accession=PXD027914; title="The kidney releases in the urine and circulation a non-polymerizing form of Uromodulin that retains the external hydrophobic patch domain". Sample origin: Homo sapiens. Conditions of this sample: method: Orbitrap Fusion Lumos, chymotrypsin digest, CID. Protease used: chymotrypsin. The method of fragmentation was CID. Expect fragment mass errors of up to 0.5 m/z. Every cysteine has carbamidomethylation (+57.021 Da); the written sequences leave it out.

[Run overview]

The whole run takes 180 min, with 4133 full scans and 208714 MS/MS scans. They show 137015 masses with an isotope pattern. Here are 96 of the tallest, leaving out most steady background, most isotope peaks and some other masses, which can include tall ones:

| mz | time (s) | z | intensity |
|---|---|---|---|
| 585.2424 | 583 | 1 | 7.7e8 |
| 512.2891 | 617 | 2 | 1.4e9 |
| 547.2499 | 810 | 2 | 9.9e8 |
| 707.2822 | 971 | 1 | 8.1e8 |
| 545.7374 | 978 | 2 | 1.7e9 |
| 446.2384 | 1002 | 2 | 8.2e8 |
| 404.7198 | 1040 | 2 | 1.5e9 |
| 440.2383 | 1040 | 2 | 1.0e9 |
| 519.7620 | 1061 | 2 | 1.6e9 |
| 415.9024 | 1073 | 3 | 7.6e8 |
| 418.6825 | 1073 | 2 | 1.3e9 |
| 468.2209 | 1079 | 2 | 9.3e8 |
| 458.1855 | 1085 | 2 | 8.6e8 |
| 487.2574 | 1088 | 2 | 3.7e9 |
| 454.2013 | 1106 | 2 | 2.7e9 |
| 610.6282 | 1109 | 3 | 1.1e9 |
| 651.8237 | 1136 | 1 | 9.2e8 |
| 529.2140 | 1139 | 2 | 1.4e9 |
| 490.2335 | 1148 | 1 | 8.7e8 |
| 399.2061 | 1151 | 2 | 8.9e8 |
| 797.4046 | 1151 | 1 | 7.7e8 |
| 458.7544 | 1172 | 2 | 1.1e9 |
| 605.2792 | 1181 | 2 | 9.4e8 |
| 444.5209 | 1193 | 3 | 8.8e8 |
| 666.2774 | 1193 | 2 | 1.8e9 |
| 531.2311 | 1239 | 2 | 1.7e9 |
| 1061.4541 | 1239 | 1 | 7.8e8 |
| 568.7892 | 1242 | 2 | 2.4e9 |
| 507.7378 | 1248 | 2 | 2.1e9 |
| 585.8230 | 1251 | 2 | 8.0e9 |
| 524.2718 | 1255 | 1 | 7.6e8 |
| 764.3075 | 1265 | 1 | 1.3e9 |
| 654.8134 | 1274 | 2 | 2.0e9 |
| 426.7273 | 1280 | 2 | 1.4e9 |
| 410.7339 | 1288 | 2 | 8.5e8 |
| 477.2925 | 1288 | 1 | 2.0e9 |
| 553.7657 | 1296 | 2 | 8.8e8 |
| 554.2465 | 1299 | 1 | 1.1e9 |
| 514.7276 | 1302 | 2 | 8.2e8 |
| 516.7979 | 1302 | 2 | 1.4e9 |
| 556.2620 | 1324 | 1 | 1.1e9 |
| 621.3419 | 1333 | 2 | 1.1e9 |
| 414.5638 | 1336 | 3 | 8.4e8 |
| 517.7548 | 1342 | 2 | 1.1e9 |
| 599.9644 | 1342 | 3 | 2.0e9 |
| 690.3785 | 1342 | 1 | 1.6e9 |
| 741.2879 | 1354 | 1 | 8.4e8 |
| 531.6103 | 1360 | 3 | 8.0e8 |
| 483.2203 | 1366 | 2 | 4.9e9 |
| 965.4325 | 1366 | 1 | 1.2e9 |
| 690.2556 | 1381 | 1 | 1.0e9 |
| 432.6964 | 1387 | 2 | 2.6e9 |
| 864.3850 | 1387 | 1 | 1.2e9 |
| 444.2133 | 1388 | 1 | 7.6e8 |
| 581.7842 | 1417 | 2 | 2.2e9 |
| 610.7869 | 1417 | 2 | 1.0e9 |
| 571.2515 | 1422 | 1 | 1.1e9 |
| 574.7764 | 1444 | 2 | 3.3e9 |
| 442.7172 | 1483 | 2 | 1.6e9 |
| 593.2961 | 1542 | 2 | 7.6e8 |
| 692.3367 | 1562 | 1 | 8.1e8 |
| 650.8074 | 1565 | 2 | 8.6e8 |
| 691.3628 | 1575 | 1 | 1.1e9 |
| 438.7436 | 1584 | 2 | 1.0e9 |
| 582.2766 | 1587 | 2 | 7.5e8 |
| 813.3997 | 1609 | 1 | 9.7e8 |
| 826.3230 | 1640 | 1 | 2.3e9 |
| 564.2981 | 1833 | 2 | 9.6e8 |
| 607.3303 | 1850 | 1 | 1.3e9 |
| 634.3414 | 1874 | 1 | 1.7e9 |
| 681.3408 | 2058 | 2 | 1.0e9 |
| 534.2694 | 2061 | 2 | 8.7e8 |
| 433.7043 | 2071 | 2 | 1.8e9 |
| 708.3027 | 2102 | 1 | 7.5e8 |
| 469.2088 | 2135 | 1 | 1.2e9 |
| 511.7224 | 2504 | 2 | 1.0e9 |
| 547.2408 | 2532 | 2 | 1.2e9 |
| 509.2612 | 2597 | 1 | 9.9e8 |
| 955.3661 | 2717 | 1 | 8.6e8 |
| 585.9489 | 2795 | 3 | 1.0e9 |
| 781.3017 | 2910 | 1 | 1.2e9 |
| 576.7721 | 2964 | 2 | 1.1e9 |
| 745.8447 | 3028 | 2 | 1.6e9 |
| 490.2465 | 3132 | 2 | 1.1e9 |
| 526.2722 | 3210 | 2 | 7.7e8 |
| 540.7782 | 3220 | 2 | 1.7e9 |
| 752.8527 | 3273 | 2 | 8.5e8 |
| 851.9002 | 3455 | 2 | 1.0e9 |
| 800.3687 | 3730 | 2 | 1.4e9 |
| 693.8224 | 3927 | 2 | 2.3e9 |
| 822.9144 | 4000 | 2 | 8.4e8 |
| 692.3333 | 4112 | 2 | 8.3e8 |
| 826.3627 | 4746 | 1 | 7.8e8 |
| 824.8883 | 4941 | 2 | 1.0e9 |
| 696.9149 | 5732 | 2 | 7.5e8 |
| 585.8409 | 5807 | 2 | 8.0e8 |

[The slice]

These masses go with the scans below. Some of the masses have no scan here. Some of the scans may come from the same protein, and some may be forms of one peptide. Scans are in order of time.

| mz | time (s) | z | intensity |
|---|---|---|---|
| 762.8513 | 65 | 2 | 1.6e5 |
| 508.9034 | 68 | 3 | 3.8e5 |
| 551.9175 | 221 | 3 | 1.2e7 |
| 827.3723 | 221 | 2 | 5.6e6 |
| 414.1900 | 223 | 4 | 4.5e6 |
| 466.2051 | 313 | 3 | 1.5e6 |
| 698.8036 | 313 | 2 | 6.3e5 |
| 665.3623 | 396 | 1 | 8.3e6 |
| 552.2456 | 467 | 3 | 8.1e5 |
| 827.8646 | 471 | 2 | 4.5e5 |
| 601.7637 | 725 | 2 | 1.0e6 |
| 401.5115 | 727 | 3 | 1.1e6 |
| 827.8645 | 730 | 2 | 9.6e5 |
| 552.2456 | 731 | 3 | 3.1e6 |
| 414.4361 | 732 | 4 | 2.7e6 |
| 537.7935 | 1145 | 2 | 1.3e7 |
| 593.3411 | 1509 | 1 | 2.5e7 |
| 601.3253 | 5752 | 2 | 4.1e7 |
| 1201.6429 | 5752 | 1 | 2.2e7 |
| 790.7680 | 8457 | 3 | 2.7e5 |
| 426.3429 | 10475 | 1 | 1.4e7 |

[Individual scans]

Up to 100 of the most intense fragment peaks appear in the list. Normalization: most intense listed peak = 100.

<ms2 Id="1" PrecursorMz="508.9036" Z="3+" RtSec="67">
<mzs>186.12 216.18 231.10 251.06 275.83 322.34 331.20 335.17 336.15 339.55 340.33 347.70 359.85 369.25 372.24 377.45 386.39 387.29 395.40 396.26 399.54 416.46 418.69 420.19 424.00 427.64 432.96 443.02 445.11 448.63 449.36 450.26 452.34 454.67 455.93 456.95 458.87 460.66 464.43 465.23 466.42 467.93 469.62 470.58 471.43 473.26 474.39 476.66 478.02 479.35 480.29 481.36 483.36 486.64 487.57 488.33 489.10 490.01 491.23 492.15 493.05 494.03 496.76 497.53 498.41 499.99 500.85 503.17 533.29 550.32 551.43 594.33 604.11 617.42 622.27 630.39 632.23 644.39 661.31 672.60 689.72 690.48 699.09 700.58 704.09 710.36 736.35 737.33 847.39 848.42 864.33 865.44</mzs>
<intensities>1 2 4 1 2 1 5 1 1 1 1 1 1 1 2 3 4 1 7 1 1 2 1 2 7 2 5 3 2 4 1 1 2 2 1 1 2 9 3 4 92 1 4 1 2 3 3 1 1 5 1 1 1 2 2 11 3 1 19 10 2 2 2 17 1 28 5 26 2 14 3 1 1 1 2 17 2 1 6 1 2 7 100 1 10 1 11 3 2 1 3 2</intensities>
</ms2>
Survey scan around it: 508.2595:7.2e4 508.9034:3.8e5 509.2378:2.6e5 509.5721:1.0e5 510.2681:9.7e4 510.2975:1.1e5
Peptide call: KHGNSHQGEPRDY
Match confidence: almost certain, 99%
Protein: Keratin, type I cytoskeletal 10 (KRT10, P13645) (or a close relative), a common contaminant
Labelled peaks: 699.09 -> y12++; 466.42 -> y12+++; 503.17 -> precursor-H2O+++; 630.39 -> y11++; 550.32 -> y4; 736.35 -> y6; 488.33 -> b9++; 395.40 -> b7++; 432.96 -> y7++; 551.43 -> y4 iso1; 864.33 -> y7; 737.33 -> y6 iso1; 420.19 -> b4-NH3; 533.29 -> y4-NH3; 865.44 -> y7 iso1

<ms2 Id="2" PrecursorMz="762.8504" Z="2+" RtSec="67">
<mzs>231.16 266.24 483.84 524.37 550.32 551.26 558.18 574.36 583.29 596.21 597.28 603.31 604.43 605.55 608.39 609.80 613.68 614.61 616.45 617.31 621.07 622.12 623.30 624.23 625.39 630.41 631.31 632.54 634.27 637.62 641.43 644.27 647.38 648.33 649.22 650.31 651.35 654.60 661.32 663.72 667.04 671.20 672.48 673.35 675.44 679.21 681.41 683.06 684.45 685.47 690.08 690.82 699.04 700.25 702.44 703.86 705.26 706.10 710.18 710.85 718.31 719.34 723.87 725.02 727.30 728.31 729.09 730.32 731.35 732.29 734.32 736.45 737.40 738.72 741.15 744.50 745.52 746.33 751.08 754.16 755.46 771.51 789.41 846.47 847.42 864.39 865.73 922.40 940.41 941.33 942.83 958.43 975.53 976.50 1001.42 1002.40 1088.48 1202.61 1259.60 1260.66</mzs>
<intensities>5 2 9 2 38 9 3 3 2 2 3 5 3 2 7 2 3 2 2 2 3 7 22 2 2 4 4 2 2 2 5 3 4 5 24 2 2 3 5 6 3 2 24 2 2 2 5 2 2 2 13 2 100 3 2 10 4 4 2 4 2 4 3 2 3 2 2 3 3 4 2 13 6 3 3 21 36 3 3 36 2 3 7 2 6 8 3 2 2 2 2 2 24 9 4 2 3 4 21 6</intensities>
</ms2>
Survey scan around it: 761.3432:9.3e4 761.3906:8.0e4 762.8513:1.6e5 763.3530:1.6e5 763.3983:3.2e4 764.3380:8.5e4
The same neutral mass as scan 1, at another charge and at about the same time. The peaks in common include that scan's y4, y6, y7 and y12++.
Peptide call: KHGNSHQGEPRDY
Match confidence: almost certain, 99%
Protein: Keratin, type I cytoskeletal 10 (KRT10, P13645) (or a close relative), a common contaminant
Labelled peaks: 699.04 -> y12++; 550.32 -> y4; 754.16 -> precursor-H2O++; 672.48 -> b12++; 975.53 -> b9; 1259.60 -> y11; 736.45 -> y6; 690.08 -> y12-H2O++; 551.26 -> y4 iso1; 976.50 -> b9 iso1; 864.39 -> y7; 789.41 -> b7; 847.42 -> y7-NH3; 1260.66 -> y11 iso1; 737.40 -> y6 iso1; 1001.42 -> y8; 719.34 -> y6-NH3; 1202.61 -> y10; 1088.48 -> y9; 644.27 -> b6-NH3; 771.51 -> b7-H2O; 718.31 -> y6-H2O; 1002.40 -> y8 iso1; 958.43 -> b9-NH3; 266.24 -> b2

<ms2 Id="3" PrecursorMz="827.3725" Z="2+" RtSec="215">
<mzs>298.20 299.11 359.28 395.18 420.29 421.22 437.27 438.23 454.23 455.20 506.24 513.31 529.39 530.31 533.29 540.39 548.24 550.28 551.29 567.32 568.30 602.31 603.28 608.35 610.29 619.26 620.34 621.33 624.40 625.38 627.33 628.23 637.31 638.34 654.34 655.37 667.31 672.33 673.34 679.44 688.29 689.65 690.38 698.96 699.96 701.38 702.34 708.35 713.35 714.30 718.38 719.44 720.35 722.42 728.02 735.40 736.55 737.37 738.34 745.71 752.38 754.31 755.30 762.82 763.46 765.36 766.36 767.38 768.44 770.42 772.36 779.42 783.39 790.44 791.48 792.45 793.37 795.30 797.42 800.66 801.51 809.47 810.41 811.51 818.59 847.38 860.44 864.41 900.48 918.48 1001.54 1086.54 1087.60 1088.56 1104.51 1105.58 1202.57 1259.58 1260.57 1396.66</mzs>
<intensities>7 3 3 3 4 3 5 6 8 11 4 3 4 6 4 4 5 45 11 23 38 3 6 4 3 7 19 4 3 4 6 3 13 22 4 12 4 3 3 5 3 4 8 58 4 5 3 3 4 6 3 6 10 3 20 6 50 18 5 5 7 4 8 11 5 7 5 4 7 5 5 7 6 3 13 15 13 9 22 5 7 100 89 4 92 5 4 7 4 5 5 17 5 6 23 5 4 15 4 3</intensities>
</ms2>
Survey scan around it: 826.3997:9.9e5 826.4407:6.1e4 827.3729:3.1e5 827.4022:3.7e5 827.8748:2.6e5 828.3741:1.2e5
Against scan 1, the neutral mass is about 129.04 Da heavier. Shared peaks include scan 1's y4, y6, y7 and y12++.
Peptide call: EKHGNSHQGEPRDY
Match confidence: almost certain, 99%
Protein: Keratin, type I cytoskeletal 10 (KRT10, P13645) (or a close relative), a common contaminant
Labelled peaks: 818.59 -> precursor-H2O++; 698.96 -> y12++; 736.55 -> y6; 550.28 -> y4; 1104.51 -> b10; 728.02 -> b13-H2O++; 737.37 -> y6 iso1; 1086.54 -> b10-H2O; 1259.58 -> y11; 551.29 -> y4 iso1; 762.82 -> y13++; 864.41 -> y7; 1088.56 -> y9; 847.38 -> y7-NH3; 548.24 -> b5-H2O; 1105.58 -> b10 iso1; 1001.54 -> y8; 918.48 -> b8; 772.36 -> b7-H2O; 1202.57 -> y10; 1260.57 -> y11 iso1; 900.48 -> b8-H2O; 533.29 -> y4-NH3; 625.38 -> a6; 1396.66 -> y12; 395.18 -> b3; 718.38 -> y6-H2O; 790.44 -> b7

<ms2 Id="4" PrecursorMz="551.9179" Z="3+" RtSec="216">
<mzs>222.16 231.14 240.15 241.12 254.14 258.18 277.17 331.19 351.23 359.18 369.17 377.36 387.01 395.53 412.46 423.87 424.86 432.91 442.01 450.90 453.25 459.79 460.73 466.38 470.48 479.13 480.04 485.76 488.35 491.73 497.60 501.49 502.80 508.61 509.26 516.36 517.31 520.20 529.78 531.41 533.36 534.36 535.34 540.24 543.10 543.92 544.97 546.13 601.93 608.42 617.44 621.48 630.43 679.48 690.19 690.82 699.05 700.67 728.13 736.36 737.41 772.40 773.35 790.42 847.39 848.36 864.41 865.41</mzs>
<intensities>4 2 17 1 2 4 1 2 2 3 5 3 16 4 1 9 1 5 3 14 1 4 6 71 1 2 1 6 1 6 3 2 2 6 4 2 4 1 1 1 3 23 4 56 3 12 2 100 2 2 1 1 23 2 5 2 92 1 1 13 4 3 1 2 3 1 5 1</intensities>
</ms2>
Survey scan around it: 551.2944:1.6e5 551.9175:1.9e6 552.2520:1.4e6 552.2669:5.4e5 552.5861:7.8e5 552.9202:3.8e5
The same neutral mass as scan 3, at another charge and at about the same time. Recurring here: scan 3's y6, y7 and y12++.
Peptide call: EKHGNSHQGEPRDY
Match confidence: almost certain, 99%
Protein: Keratin, type I cytoskeletal 10 (KRT10, P13645) (or a close relative), a common contaminant
Labelled peaks: 546.13 -> precursor-H2O+++; 699.05 -> y12++; 466.38 -> y12+++; 630.43 -> y11++; 240.15 -> b2-H2O; 450.90 -> b8-H2O++; 736.36 -> y6; 543.92 -> b10-H2O++; 423.87 -> y7-H2O++; 864.41 -> y7; 432.91 -> y7++; 459.79 -> b8++; 737.41 -> y6 iso1; 258.18 -> b2; 501.49 -> y8++; 865.41 -> y7 iso1

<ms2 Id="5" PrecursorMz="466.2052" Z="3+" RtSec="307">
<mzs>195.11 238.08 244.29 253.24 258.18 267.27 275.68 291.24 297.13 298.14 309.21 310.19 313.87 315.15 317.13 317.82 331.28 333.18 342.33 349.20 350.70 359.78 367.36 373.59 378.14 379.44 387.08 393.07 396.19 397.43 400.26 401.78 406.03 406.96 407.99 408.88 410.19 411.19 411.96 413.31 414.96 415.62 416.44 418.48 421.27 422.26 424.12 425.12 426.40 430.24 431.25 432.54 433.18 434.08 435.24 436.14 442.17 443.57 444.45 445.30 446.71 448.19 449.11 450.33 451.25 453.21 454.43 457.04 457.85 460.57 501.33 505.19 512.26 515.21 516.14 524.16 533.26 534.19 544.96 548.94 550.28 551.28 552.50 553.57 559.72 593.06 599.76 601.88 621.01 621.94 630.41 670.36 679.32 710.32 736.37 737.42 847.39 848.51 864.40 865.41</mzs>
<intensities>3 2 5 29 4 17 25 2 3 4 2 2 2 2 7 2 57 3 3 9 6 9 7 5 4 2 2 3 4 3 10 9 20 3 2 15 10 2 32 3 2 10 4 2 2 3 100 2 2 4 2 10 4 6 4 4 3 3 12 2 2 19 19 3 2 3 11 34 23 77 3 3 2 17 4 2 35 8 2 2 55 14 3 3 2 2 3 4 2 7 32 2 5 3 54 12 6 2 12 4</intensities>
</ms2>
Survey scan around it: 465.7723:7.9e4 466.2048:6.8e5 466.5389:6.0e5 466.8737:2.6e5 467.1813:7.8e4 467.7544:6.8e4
Compared with scan 2, the neutral mass is about 128.09 Da lighter. The peaks in common include scan 2's y4, y6 and y7.
Peptide call: HGNSHQGEPRDY
Match confidence: almost certain, 99%
Protein: Keratin, type I cytoskeletal 10 (KRT10, P13645) (or a close relative), a common contaminant
Labelled peaks: 424.12 -> b8++; 460.57 -> precursor-H2O+++; 331.28 -> b6++; 550.28 -> y4; 736.37 -> y6; 533.26 -> b5; 630.41 -> y11++; 275.68 -> y4++; 406.03 -> b11+++; 267.27 -> b5++; 515.21 -> b5-H2O; 551.28 -> y4 iso1; 737.42 -> y6 iso1; 864.40 -> y7; 432.54 -> y7++; 401.78 -> y10+++; 359.78 -> b7++ or y6-H2O++; 534.19 -> b5 iso1; 679.32 -> y5; 516.14 -> b5-H2O iso1; 865.41 -> y7 iso1; 396.19 -> b4; 453.21 -> y3; 195.11 -> b2; 297.13 -> y2; 309.21 -> b3

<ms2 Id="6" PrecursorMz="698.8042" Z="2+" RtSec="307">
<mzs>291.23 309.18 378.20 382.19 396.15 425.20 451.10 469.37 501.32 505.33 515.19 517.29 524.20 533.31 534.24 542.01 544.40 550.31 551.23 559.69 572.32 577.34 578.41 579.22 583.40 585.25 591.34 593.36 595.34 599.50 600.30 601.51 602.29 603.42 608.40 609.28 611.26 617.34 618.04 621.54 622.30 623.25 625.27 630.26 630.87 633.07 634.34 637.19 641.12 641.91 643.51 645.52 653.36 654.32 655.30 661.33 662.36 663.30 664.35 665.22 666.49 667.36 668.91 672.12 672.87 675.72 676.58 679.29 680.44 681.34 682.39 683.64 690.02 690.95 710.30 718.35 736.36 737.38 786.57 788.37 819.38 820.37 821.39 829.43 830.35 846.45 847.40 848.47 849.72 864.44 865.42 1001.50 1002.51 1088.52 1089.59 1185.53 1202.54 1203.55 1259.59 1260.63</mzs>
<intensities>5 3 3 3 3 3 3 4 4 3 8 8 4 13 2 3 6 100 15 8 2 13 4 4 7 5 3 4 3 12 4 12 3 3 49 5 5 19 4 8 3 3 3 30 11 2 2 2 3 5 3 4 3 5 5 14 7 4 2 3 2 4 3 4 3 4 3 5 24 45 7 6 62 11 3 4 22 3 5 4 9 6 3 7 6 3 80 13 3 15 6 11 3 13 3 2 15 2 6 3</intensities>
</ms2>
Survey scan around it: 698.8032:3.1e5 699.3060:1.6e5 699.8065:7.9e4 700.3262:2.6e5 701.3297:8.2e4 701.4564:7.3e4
The same neutral mass as scan 5, at another charge and at about the same time. Shared peaks include that scan's b3, b4, b5, y4, y5, y6, y7 and y11++.
Peptide call: HGNSHQGEPRDY
Match confidence: almost certain, 99%
Protein: Keratin, type I cytoskeletal 10 (KRT10, P13645) (or a close relative), a common contaminant
Labelled peaks: 550.31 -> y4; 847.40 -> b8; 690.02 -> precursor-H2O++; 608.40 -> b11++; 630.26 -> y11++; 736.36 -> y6; 864.44 -> y7; 551.23 -> y4 iso1; 1202.54 -> y10; 661.33 -> b6; 848.47 -> b8 iso1; 533.31 -> b5; 1088.52 -> y9; 1001.50 -> y8; 819.38 -> a8; 621.54 -> y11-H2O++; 515.19 -> b5-H2O; 829.43 -> b8-H2O; 1259.59 -> y11; 865.42 -> y7 iso1; 291.23 -> b3-H2O; 679.29 -> y5; 378.20 -> b4-H2O; 505.33 -> a5; 396.15 -> b4; 737.38 -> y6 iso1; 846.45 -> y7-H2O; 1089.59 -> y9 iso1; 1002.51 -> y8 iso1; 309.18 -> b3; 1260.63 -> y11 iso1; 1203.55 -> y10 iso1; 1185.53 -> y10-NH3; 534.24 -> b5 iso1

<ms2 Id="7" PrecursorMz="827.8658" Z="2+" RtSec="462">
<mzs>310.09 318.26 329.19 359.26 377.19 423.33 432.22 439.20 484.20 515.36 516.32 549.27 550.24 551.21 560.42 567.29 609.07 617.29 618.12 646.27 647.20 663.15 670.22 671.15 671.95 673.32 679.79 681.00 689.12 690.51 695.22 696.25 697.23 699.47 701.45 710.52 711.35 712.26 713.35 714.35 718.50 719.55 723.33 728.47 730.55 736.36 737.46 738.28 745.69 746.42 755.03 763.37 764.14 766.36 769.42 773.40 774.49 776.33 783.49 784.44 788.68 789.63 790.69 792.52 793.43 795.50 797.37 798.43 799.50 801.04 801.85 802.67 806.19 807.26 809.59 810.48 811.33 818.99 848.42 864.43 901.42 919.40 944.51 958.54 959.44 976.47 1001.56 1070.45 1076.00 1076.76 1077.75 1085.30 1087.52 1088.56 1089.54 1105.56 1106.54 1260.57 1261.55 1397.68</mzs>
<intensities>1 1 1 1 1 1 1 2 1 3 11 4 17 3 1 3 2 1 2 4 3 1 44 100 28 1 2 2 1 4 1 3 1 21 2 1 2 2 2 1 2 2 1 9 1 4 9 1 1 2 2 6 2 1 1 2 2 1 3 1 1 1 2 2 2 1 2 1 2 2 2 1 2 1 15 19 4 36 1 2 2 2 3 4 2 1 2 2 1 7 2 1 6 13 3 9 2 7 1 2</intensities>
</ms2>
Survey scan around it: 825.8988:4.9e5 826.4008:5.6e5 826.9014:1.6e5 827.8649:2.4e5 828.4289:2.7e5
Against scan 4, the neutral mass is about 0.99 Da heavier. Shared peaks include scan 4's y6, y7 and y12++.
Peptide call: EKHGN(deam)SHQGEPRDY
Match confidence: almost certain, 98%
Protein: Keratin, type I cytoskeletal 10 (KRT10, P13645) (or a close relative), a common contaminant
Labelled peaks: 818.99 -> precursor-H2O++; 699.47 -> y12++; 550.24 -> b5-NH3 or y4; 1088.56 -> y9; 1105.56 -> b10; 728.47 -> b13-H2O++; 737.46 -> b13++; 1260.57 -> y11; 1087.52 -> b10-H2O; 549.27 -> b5-H2O; 736.36 -> y6; 958.54 -> b9-H2O; 567.29 -> b5; 1089.54 -> y9 iso1; 864.43 -> y7; 901.42 -> b8-H2O; 1001.56 -> y8; 1106.54 -> b10 iso1; 1261.55 -> y11 iso1

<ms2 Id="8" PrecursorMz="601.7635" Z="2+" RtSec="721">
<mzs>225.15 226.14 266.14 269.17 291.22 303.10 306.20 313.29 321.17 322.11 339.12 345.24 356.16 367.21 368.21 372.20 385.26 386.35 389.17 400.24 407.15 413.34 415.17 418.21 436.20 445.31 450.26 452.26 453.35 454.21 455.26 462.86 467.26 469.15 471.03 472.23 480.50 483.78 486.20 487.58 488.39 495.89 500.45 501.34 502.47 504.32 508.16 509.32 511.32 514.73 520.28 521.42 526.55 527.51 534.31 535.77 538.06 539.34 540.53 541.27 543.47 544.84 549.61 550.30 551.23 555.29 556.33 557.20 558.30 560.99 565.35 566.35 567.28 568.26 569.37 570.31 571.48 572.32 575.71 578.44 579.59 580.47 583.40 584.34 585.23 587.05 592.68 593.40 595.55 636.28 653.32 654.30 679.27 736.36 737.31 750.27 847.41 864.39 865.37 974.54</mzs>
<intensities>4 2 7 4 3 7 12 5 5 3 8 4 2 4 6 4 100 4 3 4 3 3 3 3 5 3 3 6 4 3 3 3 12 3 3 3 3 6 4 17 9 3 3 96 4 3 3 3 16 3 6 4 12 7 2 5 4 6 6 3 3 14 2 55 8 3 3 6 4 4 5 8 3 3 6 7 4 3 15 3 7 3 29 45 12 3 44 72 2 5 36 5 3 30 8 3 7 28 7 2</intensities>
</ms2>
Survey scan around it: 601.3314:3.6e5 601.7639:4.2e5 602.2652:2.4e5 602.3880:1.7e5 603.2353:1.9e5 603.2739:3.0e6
Compared with scan 5, this peptide measures about 194.08 Da lighter. Shared peaks include scan 5's y4, y6 and y7. Moved by the same mass: that scan's b5 to 339.12 (b3 here).
Peptide call: NSHQGEPRDY
Match confidence: almost certain, 99%
Protein: Keratin, type I cytoskeletal 10 (KRT10, P13645) (or a close relative), a common contaminant
Labelled peaks: 501.34 -> y8++; 550.30 -> y4; 592.68 -> precursor-H2O++; 653.32 -> b6; 736.36 -> y6; 864.39 -> y7; 511.32 -> b9++; 544.84 -> y9++; 467.26 -> b4; 339.12 -> b3; 551.23 -> y4 iso1; 737.31 -> y6 iso1; 847.41 -> y7-NH3; 865.37 -> y7 iso1; 436.20 -> y3-NH3; 636.28 -> b6-NH3; 321.17 -> b3-H2O; 654.30 -> b6 iso1; 450.26 -> b4-NH3; 750.27 -> b7

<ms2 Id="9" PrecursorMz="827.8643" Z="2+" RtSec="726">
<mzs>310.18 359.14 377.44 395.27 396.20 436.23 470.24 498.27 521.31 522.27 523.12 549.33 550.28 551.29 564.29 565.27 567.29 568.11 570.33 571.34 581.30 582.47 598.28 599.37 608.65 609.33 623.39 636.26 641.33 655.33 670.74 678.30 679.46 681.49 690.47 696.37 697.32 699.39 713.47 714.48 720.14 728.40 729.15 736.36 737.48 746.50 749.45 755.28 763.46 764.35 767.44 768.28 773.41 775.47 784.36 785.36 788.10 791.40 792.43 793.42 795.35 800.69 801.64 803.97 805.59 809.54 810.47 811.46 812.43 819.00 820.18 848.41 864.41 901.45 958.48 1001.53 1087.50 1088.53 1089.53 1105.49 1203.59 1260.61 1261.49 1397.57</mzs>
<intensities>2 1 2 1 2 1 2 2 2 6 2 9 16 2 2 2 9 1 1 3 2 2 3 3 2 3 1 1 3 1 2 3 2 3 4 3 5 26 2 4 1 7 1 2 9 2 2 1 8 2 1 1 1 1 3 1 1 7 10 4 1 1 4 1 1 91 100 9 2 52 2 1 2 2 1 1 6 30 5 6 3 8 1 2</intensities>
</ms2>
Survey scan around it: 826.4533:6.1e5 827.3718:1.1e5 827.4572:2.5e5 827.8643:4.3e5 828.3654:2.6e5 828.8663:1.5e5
Same precursor as scan 7, but 4 min later. The peaks in common include scan 7's b5, b10, b13++, y6, y7, y9, y11 and y12++.
Peptide call: EKHGN(deam)SHQGEPRDY
Match confidence: almost certain, 99%
Protein: Keratin, type I cytoskeletal 10 (KRT10, P13645) (or a close relative), a common contaminant
Labelled peaks: 819.00 -> precursor-H2O++; 1088.53 -> y9; 699.39 -> y12++; 550.28 -> y4 or b5-NH3; 737.48 -> b13++; 549.33 -> b5-H2O; 567.29 -> b5; 1260.61 -> y11; 791.40 -> b7; 1105.49 -> b10; 1087.50 -> b10-H2O; 1089.53 -> y9 iso1; 690.47 -> y12-H2O++; 1203.59 -> y10; 736.36 -> y6; 864.41 -> y7; 568.11 -> b5 iso1; 1261.49 -> y11 iso1

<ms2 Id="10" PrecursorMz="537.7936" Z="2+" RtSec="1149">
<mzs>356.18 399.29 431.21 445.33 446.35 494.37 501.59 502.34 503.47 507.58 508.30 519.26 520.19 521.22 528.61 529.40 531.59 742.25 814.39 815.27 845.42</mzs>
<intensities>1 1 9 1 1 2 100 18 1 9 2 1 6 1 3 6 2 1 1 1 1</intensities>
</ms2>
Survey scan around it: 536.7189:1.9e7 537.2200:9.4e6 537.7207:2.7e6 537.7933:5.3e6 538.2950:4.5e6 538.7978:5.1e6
Peptide call: KTIDDLKNQ
Match confidence: about even, 55%
Alternatives: another sequence or form [about even, 45%]
Protein: Keratin, type I cytoskeletal 10 (KRT10, P13645) (or a close relative), a common contaminant, if the peptide is right
Labelled peaks: 528.61 -> precursor-H2O++

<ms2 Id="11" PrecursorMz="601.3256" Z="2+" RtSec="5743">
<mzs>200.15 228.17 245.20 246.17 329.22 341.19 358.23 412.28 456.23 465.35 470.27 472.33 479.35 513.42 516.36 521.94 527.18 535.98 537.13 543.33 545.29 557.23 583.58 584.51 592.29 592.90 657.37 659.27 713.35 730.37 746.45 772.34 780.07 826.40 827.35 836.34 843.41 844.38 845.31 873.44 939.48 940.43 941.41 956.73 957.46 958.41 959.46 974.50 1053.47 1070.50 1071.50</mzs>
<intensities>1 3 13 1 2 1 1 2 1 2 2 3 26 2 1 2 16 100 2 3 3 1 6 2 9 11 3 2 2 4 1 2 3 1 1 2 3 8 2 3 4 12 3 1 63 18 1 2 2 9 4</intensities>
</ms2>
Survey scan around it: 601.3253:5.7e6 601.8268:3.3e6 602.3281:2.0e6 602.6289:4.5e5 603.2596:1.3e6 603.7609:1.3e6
Peptide call: NLTTDNANILL
Match confidence: almost certain, 99%
Protein: Keratin, type I cytoskeletal 10 (KRT10, P13645) (or a close relative), a common contaminant
Labelled peaks: 957.46 -> b9; 958.41 -> b9 iso1; 527.18 -> b5-H2O; 245.20 -> y2; 940.43 -> b9-NH3; 592.29 -> precursor-H2O++; 1070.50 -> b10; 844.38 -> b8; 1071.50 -> b10 iso1; 730.37 -> b7; 939.48 -> b9-H2O; 472.33 -> y4; 873.44 -> y8; 545.29 -> b5; 941.41 -> b9-NH3 iso1; 543.33 -> y5; 657.37 -> y6; 228.17 -> b2; 1053.47 -> b10-NH3; 713.35 -> b7-NH3; 845.31 -> b8 iso1; 659.27 -> b6; 358.23 -> y3

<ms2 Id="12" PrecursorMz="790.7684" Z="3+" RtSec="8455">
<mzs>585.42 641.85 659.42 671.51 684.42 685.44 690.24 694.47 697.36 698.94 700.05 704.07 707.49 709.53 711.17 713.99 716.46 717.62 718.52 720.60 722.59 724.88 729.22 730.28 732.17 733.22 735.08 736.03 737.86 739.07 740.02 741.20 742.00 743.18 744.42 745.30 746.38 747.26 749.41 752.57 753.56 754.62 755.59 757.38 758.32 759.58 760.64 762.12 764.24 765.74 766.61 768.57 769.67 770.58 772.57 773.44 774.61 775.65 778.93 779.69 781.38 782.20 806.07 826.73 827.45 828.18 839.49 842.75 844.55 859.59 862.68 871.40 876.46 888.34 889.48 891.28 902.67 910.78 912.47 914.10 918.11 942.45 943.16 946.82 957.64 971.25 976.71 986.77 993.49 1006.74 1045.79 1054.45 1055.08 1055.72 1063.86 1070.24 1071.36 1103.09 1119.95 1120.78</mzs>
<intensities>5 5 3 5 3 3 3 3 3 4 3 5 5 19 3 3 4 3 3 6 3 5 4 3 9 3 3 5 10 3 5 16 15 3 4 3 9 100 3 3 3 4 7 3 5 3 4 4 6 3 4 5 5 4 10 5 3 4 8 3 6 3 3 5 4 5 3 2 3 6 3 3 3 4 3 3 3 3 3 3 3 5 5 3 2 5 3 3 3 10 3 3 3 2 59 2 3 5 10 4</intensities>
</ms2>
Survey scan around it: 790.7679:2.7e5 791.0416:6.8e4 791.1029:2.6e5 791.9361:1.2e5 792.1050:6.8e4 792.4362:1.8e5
Peptide call: KTIDDLKNQILNLTTDNANIL
Match confidence: almost certain, 99%
Protein: Keratin, type I cytoskeletal 10 (KRT10, P13645) (or a close relative), a common contaminant
Labelled peaks: 747.26 -> b20+++; 1063.86 -> b19++; 709.53 -> b19+++; 1119.95 -> b20++; 1006.74 -> b18++; 746.38 -> b13-H2O++; 659.42 -> y6

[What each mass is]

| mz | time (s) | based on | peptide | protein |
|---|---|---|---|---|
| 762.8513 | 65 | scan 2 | KHGNSHQGEPRDY | KRT10 (or a close relative), a contaminant |
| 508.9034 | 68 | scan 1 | KHGNSHQGEPRDY | KRT10 (or a close relative), a contaminant |
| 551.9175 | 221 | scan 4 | EKHGNSHQGEPRDY | KRT10 (or a close relative), a contaminant |
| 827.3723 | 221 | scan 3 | EKHGNSHQGEPRDY | KRT10 (or a close relative), a contaminant |
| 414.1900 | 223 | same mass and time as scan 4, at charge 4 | EKHGNSHQGEPRDY | KRT10 (or a close relative), a contaminant |
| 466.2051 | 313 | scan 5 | HGNSHQGEPRDY | KRT10 (or a close relative), a contaminant |
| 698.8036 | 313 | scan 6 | HGNSHQGEPRDY | KRT10 (or a close relative), a contaminant |
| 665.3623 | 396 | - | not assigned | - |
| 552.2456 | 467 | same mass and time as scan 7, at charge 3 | EKHGN(deam)SHQGEPRDY | KRT10 (or a close relative), a contaminant |
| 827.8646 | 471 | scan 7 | EKHGN(deam)SHQGEPRDY | KRT10 (or a close relative), a contaminant |
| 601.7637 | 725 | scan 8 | NSHQGEPRDY | KRT10 (or a close relative), a contaminant |
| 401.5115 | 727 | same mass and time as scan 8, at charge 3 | NSHQGEPRDY | KRT10 (or a close relative), a contaminant |
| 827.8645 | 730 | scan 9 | EKHGN(deam)SHQGEPRDY | KRT10 (or a close relative), a contaminant |
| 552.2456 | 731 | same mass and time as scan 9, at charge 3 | EKHGN(deam)SHQGEPRDY | KRT10 (or a close relative), a contaminant |
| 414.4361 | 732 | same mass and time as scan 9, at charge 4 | EKHGN(deam)SHQGEPRDY | KRT10 (or a close relative), a contaminant |
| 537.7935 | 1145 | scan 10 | KTIDDLKNQ (uncertain) | KRT10 (or a close relative), a contaminant, if the peptide is right |
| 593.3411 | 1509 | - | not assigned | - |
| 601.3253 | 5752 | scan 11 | NLTTDNANILL | KRT10 (or a close relative), a contaminant |
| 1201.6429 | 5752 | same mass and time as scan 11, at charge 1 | NLTTDNANILL | KRT10 (or a close relative), a contaminant |
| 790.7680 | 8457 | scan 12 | KTIDDLKNQILNLTTDNANIL | KRT10 (or a close relative), a contaminant |
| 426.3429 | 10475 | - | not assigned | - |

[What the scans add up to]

- Scans 1, 2, 3, 4, 5, 6, 7, 8, 9, 11 and 12: 6 peptides of Keratin, type I cytoskeletal 10 (KRT10, P13645), a common contaminant. These scans cover residues 183-196 and 201-222 of its 584 residues. Scan 10 may belong here too.